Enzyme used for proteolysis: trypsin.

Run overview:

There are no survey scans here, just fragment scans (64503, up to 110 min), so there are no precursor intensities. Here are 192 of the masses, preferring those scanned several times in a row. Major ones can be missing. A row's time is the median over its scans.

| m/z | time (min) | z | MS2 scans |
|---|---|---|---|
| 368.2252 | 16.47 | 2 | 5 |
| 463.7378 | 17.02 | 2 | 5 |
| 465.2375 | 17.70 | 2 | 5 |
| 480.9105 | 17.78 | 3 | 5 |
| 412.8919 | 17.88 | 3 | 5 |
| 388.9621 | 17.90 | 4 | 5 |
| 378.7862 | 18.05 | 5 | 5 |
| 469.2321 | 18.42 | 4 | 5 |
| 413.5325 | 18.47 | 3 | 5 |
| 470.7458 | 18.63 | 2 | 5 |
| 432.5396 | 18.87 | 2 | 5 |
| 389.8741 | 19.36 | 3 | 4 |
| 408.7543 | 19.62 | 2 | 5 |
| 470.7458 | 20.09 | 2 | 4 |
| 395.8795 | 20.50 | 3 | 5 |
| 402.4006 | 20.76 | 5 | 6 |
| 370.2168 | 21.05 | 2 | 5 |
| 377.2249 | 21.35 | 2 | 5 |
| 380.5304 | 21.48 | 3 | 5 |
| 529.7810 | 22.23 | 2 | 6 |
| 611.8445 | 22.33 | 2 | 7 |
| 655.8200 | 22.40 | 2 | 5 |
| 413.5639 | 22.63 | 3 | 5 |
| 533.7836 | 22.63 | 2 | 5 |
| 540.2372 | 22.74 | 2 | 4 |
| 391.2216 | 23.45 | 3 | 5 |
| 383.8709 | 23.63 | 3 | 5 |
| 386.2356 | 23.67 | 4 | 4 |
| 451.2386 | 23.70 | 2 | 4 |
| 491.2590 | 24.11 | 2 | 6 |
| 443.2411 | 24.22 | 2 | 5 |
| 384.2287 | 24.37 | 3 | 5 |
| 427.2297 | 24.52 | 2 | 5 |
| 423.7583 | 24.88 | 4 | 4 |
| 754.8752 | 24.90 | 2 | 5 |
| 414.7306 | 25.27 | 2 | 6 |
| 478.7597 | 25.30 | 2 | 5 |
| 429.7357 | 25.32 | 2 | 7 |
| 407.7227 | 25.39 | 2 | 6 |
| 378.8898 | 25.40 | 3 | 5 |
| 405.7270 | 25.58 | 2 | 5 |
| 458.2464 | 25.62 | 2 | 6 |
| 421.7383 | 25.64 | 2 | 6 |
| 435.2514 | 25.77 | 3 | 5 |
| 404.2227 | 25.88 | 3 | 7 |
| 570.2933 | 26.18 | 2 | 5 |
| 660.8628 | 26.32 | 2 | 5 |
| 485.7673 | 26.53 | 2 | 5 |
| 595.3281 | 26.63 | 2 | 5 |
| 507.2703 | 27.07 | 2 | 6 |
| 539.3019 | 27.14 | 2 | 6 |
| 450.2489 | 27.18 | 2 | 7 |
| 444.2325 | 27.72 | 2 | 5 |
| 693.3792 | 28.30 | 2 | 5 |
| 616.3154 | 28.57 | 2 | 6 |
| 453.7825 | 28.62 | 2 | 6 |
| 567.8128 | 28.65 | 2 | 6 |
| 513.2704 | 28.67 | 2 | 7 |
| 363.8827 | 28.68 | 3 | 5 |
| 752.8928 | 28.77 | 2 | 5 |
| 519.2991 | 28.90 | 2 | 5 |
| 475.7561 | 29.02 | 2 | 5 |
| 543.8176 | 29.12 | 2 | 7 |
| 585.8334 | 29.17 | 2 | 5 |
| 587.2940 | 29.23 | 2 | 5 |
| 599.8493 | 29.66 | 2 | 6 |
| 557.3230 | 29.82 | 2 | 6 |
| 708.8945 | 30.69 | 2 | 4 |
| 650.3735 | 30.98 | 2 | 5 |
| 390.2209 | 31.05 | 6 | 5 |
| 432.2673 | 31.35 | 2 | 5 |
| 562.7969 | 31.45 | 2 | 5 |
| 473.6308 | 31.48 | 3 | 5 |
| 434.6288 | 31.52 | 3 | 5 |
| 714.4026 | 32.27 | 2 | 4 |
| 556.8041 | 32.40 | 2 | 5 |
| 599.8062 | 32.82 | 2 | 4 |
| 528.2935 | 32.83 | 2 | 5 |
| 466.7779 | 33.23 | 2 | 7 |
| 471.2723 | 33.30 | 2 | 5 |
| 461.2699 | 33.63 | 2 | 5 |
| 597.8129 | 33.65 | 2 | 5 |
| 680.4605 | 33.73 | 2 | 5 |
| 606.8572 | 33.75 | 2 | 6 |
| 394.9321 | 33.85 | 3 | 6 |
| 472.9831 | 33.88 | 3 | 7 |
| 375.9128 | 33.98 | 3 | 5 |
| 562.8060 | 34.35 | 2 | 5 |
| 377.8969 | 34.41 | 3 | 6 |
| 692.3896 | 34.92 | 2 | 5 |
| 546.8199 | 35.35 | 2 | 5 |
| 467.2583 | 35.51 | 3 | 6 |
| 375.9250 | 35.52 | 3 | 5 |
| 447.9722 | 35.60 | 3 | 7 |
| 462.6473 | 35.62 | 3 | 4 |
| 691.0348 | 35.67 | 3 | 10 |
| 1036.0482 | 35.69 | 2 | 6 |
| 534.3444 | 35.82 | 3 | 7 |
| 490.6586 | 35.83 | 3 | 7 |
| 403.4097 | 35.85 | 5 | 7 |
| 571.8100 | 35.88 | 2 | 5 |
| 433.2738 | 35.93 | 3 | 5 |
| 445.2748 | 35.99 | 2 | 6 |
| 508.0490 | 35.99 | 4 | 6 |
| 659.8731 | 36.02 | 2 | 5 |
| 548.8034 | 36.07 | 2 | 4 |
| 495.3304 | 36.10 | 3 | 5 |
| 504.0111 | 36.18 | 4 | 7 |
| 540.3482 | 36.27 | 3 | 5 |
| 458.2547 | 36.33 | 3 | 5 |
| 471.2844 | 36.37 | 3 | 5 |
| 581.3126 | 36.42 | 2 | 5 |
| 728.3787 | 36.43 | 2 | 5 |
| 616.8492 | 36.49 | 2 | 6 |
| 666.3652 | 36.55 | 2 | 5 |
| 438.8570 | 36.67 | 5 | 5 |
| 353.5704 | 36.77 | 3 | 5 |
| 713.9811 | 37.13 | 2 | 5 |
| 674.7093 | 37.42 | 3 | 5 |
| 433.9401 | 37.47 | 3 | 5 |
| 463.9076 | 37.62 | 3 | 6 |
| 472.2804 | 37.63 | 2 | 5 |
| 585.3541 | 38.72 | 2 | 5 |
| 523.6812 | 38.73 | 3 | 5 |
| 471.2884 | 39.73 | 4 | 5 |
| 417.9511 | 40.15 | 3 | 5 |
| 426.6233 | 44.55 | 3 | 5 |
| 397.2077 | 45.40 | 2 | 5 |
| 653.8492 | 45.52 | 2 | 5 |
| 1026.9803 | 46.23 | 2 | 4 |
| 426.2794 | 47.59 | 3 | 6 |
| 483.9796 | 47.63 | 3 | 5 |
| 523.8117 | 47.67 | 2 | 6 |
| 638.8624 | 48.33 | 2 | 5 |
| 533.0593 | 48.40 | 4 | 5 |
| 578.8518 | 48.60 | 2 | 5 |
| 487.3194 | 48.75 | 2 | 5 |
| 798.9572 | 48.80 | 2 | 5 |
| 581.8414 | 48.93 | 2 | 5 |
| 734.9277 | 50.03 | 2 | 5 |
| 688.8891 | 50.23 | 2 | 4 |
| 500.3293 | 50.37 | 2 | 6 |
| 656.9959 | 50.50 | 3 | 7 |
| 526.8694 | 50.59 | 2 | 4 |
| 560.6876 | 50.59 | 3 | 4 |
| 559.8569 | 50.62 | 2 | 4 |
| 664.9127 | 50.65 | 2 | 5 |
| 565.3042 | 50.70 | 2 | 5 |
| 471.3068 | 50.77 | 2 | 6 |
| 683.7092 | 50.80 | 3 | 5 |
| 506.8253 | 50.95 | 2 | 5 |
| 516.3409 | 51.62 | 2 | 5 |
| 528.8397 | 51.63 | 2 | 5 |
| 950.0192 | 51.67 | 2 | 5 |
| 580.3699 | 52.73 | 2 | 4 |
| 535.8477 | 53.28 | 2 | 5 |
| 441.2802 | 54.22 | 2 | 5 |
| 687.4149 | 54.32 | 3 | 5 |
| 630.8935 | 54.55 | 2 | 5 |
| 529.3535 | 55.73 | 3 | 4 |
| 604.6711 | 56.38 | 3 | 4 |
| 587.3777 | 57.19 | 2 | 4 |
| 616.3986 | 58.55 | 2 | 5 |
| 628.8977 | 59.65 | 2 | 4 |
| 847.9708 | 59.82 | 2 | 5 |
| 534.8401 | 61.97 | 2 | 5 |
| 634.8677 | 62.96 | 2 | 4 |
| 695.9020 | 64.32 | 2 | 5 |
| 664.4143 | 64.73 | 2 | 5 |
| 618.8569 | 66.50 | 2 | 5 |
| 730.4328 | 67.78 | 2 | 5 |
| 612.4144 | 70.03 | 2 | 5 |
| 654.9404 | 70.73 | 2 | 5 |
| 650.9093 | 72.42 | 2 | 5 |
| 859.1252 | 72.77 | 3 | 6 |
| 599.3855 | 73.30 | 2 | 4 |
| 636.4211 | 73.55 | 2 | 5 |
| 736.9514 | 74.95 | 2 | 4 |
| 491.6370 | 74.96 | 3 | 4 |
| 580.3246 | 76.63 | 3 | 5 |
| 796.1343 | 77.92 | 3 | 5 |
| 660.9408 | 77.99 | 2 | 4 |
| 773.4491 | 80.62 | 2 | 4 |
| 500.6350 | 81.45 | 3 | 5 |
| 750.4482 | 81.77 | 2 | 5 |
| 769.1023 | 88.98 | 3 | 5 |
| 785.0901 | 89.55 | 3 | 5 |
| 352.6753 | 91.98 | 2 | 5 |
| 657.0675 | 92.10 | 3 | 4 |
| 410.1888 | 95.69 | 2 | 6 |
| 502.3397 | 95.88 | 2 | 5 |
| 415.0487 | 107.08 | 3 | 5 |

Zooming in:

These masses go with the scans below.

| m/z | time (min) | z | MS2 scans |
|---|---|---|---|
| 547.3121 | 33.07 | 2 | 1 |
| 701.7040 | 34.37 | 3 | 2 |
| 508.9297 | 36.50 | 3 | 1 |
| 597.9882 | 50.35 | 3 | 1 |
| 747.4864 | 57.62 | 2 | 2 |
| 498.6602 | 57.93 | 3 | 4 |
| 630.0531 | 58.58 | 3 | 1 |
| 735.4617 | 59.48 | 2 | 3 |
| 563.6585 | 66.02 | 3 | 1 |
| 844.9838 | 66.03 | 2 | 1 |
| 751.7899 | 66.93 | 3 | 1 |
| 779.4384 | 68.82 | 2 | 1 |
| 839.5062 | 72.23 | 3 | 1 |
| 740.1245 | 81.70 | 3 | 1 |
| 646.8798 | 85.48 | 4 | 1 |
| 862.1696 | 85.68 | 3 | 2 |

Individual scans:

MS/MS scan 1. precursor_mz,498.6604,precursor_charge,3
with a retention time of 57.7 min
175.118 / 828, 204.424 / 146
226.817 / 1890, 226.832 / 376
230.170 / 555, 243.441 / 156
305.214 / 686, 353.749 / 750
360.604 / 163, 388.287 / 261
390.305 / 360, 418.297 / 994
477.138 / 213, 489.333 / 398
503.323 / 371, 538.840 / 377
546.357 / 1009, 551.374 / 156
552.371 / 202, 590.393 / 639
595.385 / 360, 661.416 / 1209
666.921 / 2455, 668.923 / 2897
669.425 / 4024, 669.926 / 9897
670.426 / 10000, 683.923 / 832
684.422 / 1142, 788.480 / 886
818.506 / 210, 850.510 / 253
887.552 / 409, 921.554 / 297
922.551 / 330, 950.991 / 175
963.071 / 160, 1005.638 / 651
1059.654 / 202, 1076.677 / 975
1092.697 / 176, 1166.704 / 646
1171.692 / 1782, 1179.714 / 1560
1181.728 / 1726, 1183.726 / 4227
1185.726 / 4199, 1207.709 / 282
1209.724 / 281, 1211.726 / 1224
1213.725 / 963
Ion assignments:
175.118 → y1
305.214 → whole tag
353.749 → y3++
390.305 → a1
418.297 → b1
489.333 → b2
503.323 → y6++
538.840 → y7++
546.357 → b3
590.393 → y2-NH3
788.480 → b5
818.506 → y4-NH3
887.552 → b6
1005.638 → y6
1059.654 → y7-NH3
1076.677 → y7
Call: (+304.21)-IAGLEVK(+304.21)R [0.90]

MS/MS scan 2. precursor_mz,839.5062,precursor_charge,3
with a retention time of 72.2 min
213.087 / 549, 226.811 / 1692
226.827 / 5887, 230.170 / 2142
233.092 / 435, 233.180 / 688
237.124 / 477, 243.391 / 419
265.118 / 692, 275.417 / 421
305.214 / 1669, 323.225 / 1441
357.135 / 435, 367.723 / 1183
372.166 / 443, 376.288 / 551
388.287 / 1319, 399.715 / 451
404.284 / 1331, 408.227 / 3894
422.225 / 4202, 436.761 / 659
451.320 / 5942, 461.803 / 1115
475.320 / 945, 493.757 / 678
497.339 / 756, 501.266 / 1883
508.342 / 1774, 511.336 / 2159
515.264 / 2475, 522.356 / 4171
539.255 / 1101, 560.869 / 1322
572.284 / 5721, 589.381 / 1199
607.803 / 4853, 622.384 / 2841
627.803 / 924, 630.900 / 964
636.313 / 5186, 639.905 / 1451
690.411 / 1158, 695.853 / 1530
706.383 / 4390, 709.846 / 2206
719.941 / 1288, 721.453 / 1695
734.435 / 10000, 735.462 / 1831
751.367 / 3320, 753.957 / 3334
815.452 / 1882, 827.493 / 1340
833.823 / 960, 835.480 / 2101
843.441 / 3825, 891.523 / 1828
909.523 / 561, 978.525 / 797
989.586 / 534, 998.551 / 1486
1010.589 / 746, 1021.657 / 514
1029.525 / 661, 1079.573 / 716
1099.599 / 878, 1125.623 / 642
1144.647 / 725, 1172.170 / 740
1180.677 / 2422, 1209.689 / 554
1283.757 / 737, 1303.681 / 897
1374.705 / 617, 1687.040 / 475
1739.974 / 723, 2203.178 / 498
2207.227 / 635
Ion assignments:
305.214 → whole tag
451.320 → y1
461.803 → b3++
508.342 → y2
511.336 → b4++
560.869 → b5++
589.381 → b6++
622.384 → y3
630.900 → b7-H2O++
639.905 → b7++
735.462 → y4
753.957 → b9++
827.493 → b10++
833.823 → precursor-NH3+++
891.523 → b11++
1010.589 → y6
1021.657 → b4
1125.623 → y7
Call: (+304.21)-K(+304.21)GQVVGTIDFQLNGK(+304.21) [0.99]
Looks chimeric with: (+304.21)-WTNHWNAGFTYTPDAK(+304.21) (3+, m/z 839.76): y2 522.356, b3 706.383, y4 734.435, y5 835.480, b4 843.441, y6 998.551, b5 1029.525, y7 1099.599, y9 1303.681

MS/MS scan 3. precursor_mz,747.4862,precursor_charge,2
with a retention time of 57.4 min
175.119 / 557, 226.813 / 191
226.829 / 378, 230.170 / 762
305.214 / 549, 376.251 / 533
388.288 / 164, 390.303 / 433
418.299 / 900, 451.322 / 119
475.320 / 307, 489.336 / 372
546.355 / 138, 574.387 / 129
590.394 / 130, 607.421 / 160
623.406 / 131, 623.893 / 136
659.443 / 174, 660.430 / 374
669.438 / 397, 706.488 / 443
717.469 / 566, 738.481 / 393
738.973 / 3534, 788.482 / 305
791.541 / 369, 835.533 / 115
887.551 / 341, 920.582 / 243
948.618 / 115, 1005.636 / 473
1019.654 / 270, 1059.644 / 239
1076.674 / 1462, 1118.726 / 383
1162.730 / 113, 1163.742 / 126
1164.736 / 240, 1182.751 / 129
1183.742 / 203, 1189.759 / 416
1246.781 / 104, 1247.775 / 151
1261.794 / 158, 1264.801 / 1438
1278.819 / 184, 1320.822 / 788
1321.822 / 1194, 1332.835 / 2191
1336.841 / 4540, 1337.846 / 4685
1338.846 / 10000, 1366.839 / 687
Same neutral mass as scan 1, at another charge and at about the same time. Shared peaks include that scan's b1, b2, b3, b5, b6, y1, y6 and y7.
Ion assignments:
175.119 → y1
305.214 → whole tag
390.303 → a1
418.299 → b1
489.336 → b2
546.355 → b3
590.394 → y2-NH3
607.421 → y2
659.443 → b4
660.430 → b7++
706.488 → y3
738.481 → precursor-H2O++
738.973 → precursor-NH3++
788.482 → b5
835.533 → y4
887.551 → b6
948.618 → y5
1005.636 → y6
1059.644 → y7-NH3
1076.674 → y7
Call: (+304.21)-IAGLEVK(+304.21)R [0.99]

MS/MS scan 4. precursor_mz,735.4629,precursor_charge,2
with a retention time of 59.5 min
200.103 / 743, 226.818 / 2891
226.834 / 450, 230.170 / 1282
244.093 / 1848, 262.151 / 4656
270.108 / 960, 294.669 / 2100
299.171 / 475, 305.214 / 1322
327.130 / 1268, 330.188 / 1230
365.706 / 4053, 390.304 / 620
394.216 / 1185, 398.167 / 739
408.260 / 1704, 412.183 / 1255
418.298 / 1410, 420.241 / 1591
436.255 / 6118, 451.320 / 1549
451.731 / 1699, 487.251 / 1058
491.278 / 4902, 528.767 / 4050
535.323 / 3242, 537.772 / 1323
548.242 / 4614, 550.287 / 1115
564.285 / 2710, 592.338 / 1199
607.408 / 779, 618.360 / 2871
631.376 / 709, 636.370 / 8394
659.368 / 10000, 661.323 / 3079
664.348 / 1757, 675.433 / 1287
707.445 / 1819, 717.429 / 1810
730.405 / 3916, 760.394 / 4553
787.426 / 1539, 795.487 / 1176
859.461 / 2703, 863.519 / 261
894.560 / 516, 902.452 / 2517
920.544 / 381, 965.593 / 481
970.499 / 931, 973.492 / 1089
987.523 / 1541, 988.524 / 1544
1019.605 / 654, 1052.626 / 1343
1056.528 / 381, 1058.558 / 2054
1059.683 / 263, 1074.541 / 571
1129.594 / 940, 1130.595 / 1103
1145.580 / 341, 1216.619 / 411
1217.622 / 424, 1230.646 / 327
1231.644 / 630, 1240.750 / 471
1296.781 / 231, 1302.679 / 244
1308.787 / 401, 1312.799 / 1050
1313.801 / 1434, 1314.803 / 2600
Ion assignments:
305.214 → whole tag
390.304 → a1
418.298 → b1
451.320 → y1
607.408 → y3
675.433 → b4
795.487 → y5
863.519 → b6
894.560 → y6
920.544 → b7
965.593 → y7
1019.605 → b8
1052.626 → y8
Call: (+304.21)-ISAVTSGVK(+304.21) [0.90]
Looks chimeric with: (+304.21)-DAPAAGDATAAQVVLGNDSR (3+, m/z 735.05): y2 262.151, b2 491.278, y5 548.242, b4 659.368, y6 661.323, b5 730.405, y7 760.394, b6 787.426, y8 859.461, b7 902.452, b8 973.492, y9 987.523, y10 1058.558, b9 1074.541, y11 1129.594, b10 1145.580, b11 1216.619, y12 1230.646

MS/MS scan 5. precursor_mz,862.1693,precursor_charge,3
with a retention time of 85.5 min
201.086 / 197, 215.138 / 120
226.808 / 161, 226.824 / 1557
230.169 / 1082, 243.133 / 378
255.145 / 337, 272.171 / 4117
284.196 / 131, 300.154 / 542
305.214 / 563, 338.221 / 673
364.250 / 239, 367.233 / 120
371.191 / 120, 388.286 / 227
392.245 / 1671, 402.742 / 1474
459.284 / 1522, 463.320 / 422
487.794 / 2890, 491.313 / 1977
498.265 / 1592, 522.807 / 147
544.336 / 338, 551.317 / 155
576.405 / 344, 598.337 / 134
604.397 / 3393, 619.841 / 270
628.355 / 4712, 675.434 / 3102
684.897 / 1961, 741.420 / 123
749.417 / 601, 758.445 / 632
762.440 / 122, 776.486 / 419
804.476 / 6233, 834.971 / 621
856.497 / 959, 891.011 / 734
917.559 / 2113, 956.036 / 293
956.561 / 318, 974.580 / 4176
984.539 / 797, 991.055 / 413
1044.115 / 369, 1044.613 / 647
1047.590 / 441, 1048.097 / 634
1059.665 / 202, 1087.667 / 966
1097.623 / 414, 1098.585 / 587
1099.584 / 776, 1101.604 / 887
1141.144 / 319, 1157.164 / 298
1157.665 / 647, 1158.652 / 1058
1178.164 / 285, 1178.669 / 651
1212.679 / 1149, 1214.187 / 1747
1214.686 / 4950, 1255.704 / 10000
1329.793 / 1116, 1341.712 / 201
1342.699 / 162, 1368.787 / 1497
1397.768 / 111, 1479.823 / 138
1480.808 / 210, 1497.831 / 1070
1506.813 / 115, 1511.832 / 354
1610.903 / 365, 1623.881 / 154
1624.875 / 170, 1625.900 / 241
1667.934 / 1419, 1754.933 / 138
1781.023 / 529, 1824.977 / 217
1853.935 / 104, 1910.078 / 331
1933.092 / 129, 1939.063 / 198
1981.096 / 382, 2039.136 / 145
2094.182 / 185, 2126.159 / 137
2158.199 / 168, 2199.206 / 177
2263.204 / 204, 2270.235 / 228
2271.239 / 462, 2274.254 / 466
Ion assignments:
201.086 → internal AE
215.138 → internal EL-CO
243.133 → internal EL
255.145 → y2-NH3
272.171 → y2
284.196 → internal VLA
300.154 → internal ELG
305.214 → whole tag
364.250 → a1
371.191 → internal AELG
392.245 → b1
463.320 → a2
491.313 → b2
498.265 → y4
522.807 → y6++
551.317 → y7++
576.405 → a3
604.397 → b3
619.841 → y9-NH3++
628.355 → y9++
675.434 → b4
684.897 → y10++
749.417 → y11++
758.445 → internal PGGNK(+304.21)
776.486 → a5
804.476 → b5
856.497 → precursor-NH3+++
891.011 → y14++
917.559 → b6
956.561 → b7-H2O
974.580 → b7
991.055 → y16++
1044.115 → b15++
1044.613 → y6
1047.590 → y17++
1048.097 → y17++ iso1
1059.665 → a8
1087.667 → b8
1157.164 → b17++
1157.665 → b17++ iso1
1158.652 → y8
1255.704 → y9
1329.793 → b10
1368.787 → y10
1479.823 → y11-H2O
1480.808 → y11-NH3
1497.831 → y11
1610.903 → y12
1667.934 → y13
1781.023 → y14
1981.096 → y16
2094.182 → y17
Call: (+304.21)-SVLAELGLELPGGNK(+304.21)PEPR [0.99]

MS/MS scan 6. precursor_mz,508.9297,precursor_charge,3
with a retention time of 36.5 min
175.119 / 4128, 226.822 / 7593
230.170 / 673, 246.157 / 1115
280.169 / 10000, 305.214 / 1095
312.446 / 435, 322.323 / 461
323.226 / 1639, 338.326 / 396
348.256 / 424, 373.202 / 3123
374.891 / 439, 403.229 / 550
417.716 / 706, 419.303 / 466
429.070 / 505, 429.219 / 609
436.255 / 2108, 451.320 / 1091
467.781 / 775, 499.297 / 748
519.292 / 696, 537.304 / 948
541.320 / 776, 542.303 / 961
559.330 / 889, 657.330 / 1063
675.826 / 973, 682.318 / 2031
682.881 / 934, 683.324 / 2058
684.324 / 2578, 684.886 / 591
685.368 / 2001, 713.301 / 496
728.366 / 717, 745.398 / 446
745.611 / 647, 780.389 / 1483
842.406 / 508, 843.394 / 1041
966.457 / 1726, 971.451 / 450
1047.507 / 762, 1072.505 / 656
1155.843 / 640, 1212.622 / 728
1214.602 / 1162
Ion assignments:
175.119 → y1
280.169 → y4++
305.214 → whole tag
373.202 → y6++
429.219 → y3-NH3
436.255 → b1
519.292 → b2-H2O
537.304 → b2
541.320 → y4-H2O
542.303 → y4-NH3
559.330 → y4
657.330 → y5-NH3
728.366 → y6-NH3
745.398 → y6
780.389 → b4
842.406 → y7-H2O
843.394 → y7-NH3
966.457 → b6
971.451 → y8-NH3
1072.505 → y9-NH3
Call: (+304.21)-MTQDADIRDR [0.99]

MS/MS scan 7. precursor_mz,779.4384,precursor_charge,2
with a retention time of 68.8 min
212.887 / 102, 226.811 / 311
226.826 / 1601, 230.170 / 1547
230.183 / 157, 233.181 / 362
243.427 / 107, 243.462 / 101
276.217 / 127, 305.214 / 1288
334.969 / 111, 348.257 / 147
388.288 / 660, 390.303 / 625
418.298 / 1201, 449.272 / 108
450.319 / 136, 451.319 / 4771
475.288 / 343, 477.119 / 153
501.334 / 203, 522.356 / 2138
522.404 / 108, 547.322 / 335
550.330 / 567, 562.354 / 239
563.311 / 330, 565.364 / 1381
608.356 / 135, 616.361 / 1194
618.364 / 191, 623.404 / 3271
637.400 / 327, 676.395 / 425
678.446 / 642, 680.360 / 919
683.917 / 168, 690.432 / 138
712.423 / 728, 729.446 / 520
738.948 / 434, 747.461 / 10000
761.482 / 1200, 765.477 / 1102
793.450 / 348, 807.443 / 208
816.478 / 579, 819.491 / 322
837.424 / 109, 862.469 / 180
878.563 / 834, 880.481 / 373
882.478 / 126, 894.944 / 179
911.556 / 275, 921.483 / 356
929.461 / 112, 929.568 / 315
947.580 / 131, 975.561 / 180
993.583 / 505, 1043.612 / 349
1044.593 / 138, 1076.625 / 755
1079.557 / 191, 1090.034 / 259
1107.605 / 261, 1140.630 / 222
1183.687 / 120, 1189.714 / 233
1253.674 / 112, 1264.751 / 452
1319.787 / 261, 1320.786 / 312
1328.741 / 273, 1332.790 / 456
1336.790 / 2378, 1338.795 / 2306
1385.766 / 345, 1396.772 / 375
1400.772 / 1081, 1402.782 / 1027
Ion assignments:
305.214 → whole tag
449.272 → b2
451.319 → y1
563.311 → b3
637.400 → y2
676.395 → b4
807.443 → b5
882.478 → y4
921.483 → b6
Call: (+304.21)-SGNLMNWK(+304.21) [0.90]
Looks chimeric with: (+304.21)-LM(+15.99)DLSINK(+304.21) (2+, m/z 779.46): y2 565.364, y3 678.446, b3 680.360, y4 765.477, b4 793.450, y5 878.563, b5 880.481, b7 1107.605, y7 1140.630

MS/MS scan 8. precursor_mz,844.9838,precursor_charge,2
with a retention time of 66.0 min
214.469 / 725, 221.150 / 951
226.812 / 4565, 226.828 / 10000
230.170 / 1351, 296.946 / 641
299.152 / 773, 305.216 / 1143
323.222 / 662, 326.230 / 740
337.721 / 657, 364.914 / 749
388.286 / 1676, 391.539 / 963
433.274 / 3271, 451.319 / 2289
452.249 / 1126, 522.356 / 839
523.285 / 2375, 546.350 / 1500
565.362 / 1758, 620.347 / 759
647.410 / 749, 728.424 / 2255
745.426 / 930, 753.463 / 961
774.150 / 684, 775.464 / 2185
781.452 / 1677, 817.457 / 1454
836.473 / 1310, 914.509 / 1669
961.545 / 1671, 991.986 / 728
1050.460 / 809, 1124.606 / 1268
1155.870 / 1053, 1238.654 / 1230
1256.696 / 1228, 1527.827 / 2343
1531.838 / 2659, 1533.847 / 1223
Ion assignments:
305.216 → whole tag
433.274 → b1
451.319 → y1
546.350 → b2
565.362 → y2
620.347 → y7-NH3++
647.410 → b3
728.424 → y3
775.464 → b4
836.473 → precursor-NH3++
914.509 → y4
961.545 → b5
1124.606 → b6
1238.654 → b7
1256.696 → y7
Call: (+304.21)-QLTQWYNK(+304.21) [0.99]

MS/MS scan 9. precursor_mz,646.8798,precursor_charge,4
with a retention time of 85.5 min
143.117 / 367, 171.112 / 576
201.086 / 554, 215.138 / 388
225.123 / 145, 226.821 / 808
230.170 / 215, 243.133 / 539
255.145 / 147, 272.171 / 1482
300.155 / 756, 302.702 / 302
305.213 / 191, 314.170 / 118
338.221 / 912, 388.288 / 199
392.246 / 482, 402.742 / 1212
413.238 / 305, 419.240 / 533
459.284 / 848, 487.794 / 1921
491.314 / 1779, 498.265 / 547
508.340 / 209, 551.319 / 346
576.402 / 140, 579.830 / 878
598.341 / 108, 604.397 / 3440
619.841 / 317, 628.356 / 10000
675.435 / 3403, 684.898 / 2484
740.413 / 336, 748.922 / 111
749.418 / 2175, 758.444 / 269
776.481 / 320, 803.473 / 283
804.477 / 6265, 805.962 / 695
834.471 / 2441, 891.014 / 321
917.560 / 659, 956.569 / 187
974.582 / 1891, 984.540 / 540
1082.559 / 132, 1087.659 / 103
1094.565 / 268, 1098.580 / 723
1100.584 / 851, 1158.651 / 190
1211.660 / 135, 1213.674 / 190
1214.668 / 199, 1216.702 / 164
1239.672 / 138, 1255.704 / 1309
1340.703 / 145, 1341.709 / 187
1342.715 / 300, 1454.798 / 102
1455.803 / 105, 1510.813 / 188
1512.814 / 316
Same neutral mass as scan 5, in a different charge state and at about the same time. Shared peaks include that scan's y4, y7++, y8, y9, y9++, y10++, y11++ and y14++.
Ion assignments:
143.117 → internal LG-CO
171.112 → internal LG
201.086 → internal AE
215.138 → internal EL-CO
225.123 → internal EL-H2O
243.133 → internal EL
255.145 → y2-NH3
272.171 → y2
300.155 → internal ELG
305.213 → whole tag
314.170 → internal LAE
392.246 → b1
413.238 → internal VLAE
419.240 → y9+++
491.314 → b2
498.265 → y4
551.319 → y7++
576.402 → a3
579.830 → y8++
604.397 → b3
619.841 → y9-NH3++
628.356 → y9++
675.435 → b4
684.898 → y10++
740.413 → y11-H2O++
749.418 → y11++
758.444 → internal PGGNK(+304.21)
776.481 → a5
804.477 → b5
805.962 → y12++
834.471 → y13++
891.014 → y14++
917.560 → b6
956.569 → b7-H2O
974.582 → b7
1087.659 → b8
1158.651 → y8
1216.702 → b9
1255.704 → y9
Call: (+304.21)-SVLAELGLELPGGNK(+304.21)PEPR [0.99]

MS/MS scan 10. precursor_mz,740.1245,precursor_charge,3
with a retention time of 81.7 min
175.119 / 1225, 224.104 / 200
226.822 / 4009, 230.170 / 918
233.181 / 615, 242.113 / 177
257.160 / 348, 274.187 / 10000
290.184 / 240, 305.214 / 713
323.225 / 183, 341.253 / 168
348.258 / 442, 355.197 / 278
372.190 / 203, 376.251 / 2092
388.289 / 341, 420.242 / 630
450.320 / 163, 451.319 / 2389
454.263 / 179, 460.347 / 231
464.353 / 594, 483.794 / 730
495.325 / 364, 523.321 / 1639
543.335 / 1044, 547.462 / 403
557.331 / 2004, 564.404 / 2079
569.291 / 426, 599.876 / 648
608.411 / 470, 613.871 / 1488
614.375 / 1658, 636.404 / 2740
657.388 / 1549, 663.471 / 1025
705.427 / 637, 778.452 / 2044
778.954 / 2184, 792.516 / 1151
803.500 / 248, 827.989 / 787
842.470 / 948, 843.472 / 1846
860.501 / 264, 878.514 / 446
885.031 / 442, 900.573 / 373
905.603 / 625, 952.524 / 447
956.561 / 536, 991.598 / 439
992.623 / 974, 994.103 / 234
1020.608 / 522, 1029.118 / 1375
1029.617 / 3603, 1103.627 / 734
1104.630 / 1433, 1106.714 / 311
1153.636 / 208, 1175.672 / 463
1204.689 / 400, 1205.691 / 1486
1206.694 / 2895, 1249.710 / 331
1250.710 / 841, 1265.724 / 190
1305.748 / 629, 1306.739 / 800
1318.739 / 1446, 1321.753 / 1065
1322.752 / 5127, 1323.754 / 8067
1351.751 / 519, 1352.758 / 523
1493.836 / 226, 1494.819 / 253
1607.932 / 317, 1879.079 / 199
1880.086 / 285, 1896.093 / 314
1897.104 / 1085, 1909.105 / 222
Ion assignments:
305.214 → whole tag
420.242 → b1
451.319 → y1
483.794 → b3++
557.331 → b4++
564.404 → y2
613.871 → b5++
614.375 → b5++ iso1
657.388 → b6++
663.471 → y3
778.452 → b8++
778.954 → b8++ iso1
792.516 → y4
827.989 → b9++
905.603 → y5
992.623 → y6
Call: (+304.21)-DK(+304.21)NFISLEVLK(+304.21) [0.99]

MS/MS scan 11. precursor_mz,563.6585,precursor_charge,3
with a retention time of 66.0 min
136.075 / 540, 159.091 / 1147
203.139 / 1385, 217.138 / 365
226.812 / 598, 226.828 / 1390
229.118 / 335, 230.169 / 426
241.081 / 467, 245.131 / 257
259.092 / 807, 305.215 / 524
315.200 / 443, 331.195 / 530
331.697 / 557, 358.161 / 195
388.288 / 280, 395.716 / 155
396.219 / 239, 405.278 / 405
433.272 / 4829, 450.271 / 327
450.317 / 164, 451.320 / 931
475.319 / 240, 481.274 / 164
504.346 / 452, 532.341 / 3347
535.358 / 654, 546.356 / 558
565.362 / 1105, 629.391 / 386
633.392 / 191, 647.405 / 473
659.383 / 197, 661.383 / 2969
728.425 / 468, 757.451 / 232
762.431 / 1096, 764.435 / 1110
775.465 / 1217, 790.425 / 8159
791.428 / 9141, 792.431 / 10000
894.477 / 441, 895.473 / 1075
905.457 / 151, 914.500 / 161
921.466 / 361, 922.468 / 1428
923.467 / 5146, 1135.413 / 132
The same neutral mass as scan 8, in a different charge state and at about the same time. The peaks in common include scan 8's b1, b2, b3, b4, y1, y2, y3 and y4.
Ion assignments:
136.075 → Y immonium
159.091 → W immonium
305.215 → whole tag
405.278 → a1
433.272 → b1
451.320 → y1
546.356 → b2
565.362 → y2
629.391 → b3-H2O
647.405 → b3
728.425 → y3
757.451 → b4-H2O
775.465 → b4
914.500 → y4
Call: (+304.21)-QLTQWYNK(+304.21) [0.99]

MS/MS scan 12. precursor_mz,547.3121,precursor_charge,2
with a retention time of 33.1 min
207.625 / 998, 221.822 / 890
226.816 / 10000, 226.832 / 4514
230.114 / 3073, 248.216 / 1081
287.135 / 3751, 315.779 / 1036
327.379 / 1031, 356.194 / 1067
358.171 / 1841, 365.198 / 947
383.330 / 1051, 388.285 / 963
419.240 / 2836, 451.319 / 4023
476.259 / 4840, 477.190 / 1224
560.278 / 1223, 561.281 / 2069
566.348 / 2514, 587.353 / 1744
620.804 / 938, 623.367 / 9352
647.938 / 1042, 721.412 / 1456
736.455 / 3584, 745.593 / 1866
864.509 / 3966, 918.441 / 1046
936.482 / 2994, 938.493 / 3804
Ion assignments:
230.114 → b2
287.135 → b3
358.171 → b4
451.319 → y1
566.348 → y2
623.367 → y3
736.455 → y4
864.509 → y6
Call: TQGALGDK(+304.21) [0.99]

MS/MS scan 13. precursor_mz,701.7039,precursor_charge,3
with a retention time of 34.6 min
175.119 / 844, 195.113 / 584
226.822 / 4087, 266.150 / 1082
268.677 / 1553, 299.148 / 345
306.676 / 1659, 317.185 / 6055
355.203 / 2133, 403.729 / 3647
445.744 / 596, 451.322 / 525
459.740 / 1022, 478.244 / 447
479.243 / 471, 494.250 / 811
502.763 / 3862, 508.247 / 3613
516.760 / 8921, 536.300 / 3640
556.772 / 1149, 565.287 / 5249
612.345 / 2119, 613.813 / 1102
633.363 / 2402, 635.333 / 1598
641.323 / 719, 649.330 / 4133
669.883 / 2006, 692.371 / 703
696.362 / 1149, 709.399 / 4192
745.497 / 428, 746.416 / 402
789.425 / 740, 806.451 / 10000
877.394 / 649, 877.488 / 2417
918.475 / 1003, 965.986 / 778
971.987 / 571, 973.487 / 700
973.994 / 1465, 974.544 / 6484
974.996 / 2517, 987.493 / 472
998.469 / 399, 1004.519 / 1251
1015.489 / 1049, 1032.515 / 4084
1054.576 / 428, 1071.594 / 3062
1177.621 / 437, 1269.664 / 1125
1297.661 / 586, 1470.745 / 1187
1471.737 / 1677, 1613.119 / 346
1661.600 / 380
Ion assignments: none
Call: no reliable match

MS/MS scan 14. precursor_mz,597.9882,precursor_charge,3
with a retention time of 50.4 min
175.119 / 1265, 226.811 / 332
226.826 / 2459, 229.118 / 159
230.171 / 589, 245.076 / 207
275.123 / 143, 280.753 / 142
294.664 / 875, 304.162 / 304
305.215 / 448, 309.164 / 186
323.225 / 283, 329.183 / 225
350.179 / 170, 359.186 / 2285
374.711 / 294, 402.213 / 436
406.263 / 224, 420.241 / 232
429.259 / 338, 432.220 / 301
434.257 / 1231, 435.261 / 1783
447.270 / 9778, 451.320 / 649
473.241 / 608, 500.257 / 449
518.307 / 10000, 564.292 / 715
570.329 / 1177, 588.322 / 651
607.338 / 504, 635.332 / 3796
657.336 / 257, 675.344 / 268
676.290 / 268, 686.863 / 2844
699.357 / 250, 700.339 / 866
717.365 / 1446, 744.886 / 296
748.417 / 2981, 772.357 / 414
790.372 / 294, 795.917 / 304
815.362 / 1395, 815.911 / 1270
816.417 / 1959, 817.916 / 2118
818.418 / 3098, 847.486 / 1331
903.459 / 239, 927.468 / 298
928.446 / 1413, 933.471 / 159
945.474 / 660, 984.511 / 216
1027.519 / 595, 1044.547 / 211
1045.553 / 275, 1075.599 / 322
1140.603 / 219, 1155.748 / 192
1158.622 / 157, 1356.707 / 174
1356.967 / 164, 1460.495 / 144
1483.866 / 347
Ion assignments: none
Call: no confident match

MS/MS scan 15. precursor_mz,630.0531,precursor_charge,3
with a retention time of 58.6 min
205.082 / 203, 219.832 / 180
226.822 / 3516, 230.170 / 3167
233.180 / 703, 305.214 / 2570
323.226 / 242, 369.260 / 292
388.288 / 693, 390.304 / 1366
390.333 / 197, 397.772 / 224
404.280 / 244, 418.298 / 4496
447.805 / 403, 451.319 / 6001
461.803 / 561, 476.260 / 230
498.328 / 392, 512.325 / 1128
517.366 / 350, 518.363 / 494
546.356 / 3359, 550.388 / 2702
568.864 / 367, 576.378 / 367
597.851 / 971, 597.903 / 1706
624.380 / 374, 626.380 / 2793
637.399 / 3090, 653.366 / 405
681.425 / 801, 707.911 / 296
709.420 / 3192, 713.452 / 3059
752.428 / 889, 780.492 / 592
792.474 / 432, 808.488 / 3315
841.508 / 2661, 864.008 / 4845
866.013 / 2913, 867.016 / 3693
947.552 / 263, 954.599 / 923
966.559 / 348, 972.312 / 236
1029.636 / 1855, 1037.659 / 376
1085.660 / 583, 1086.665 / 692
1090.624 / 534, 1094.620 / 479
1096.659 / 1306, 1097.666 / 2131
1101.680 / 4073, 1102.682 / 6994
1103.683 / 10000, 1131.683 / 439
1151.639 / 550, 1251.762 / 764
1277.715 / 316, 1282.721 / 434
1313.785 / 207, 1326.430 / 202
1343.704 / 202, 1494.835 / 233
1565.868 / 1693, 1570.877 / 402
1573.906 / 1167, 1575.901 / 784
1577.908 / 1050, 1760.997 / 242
Ion assignments:
305.214 → whole tag
369.260 → b1++
397.772 → b2++
451.319 → y1
461.803 → b3++
512.325 → b4++
568.864 → b5++
624.380 → precursor-NH3+++
626.380 → b6++
637.399 → y2
752.428 → y3
966.559 → y5
1094.620 → y6
1151.639 → y7
1251.762 → b6
Call: (+304.21)-K(+304.21)GQTLDWK(+304.21) [0.99]

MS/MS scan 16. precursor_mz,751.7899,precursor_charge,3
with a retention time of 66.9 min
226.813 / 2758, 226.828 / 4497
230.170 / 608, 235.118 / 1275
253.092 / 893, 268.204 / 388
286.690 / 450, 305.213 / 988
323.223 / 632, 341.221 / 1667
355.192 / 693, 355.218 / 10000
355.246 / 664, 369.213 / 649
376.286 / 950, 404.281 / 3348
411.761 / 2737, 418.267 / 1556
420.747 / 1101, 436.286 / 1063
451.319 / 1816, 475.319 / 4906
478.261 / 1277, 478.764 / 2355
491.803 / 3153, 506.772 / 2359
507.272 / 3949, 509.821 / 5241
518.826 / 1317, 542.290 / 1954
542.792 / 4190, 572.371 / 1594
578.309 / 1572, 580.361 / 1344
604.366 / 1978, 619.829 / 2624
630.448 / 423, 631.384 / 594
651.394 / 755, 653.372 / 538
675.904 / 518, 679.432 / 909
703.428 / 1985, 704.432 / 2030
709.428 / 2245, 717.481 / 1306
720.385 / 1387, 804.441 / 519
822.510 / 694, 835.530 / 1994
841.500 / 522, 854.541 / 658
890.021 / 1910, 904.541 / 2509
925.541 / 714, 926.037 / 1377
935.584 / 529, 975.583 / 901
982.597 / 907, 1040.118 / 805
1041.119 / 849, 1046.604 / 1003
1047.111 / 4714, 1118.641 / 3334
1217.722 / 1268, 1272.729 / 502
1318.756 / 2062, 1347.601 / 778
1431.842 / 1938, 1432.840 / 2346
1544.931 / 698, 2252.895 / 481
Ion assignments:
235.118 → internal PH
305.213 → whole tag
355.218 → b4++
369.213 → internal TVAP
376.286 → a1
404.281 → b1
411.761 → b5++
418.267 → y4++
475.319 → b2
509.821 → b7-H2O++
518.826 → b7++
572.371 → b3
704.432 → y3-H2O
709.428 → b4
822.510 → b5
835.530 → y4
841.500 → y12++
890.021 → y13++
925.541 → y14++
926.037 → y14++ iso1
935.584 → b6
982.597 → b13++
1040.118 → b14++
1118.641 → y7
1217.722 → y8
1318.756 → y9
1431.842 → y10
1432.840 → y10 iso1
1544.931 → y11
Call: (+304.21)-VAPHILTVAPDLK(+304.21)DR [0.99]

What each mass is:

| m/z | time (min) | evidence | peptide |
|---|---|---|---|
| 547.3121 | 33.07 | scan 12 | TQGALGDK(+304.21) |
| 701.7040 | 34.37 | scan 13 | unknown |
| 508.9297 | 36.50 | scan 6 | (+304.21)-MTQDADIRDR |
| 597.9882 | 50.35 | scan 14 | unknown |
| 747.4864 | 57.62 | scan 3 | (+304.21)-IAGLEVK(+304.21)R |
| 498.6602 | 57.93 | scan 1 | (+304.21)-IAGLEVK(+304.21)R |
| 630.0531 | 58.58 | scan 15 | (+304.21)-K(+304.21)GQTLDWK(+304.21) |
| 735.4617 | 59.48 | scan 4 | (+304.21)-ISAVTSGVK(+304.21) |
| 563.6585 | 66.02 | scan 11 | (+304.21)-QLTQWYNK(+304.21) |
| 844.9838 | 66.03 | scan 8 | (+304.21)-QLTQWYNK(+304.21) |
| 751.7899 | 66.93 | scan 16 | (+304.21)-VAPHILTVAPDLK(+304.21)DR |
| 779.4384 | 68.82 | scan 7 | (+304.21)-SGNLMNWK(+304.21) |
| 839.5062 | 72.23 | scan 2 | (+304.21)-K(+304.21)GQVVGTIDFQLNGK(+304.21) |
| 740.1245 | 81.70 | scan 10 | (+304.21)-DK(+304.21)NFISLEVLK(+304.21) |
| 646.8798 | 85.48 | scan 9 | (+304.21)-SVLAELGLELPGGNK(+304.21)PEPR |
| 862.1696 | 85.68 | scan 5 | (+304.21)-SVLAELGLELPGGNK(+304.21)PEPR |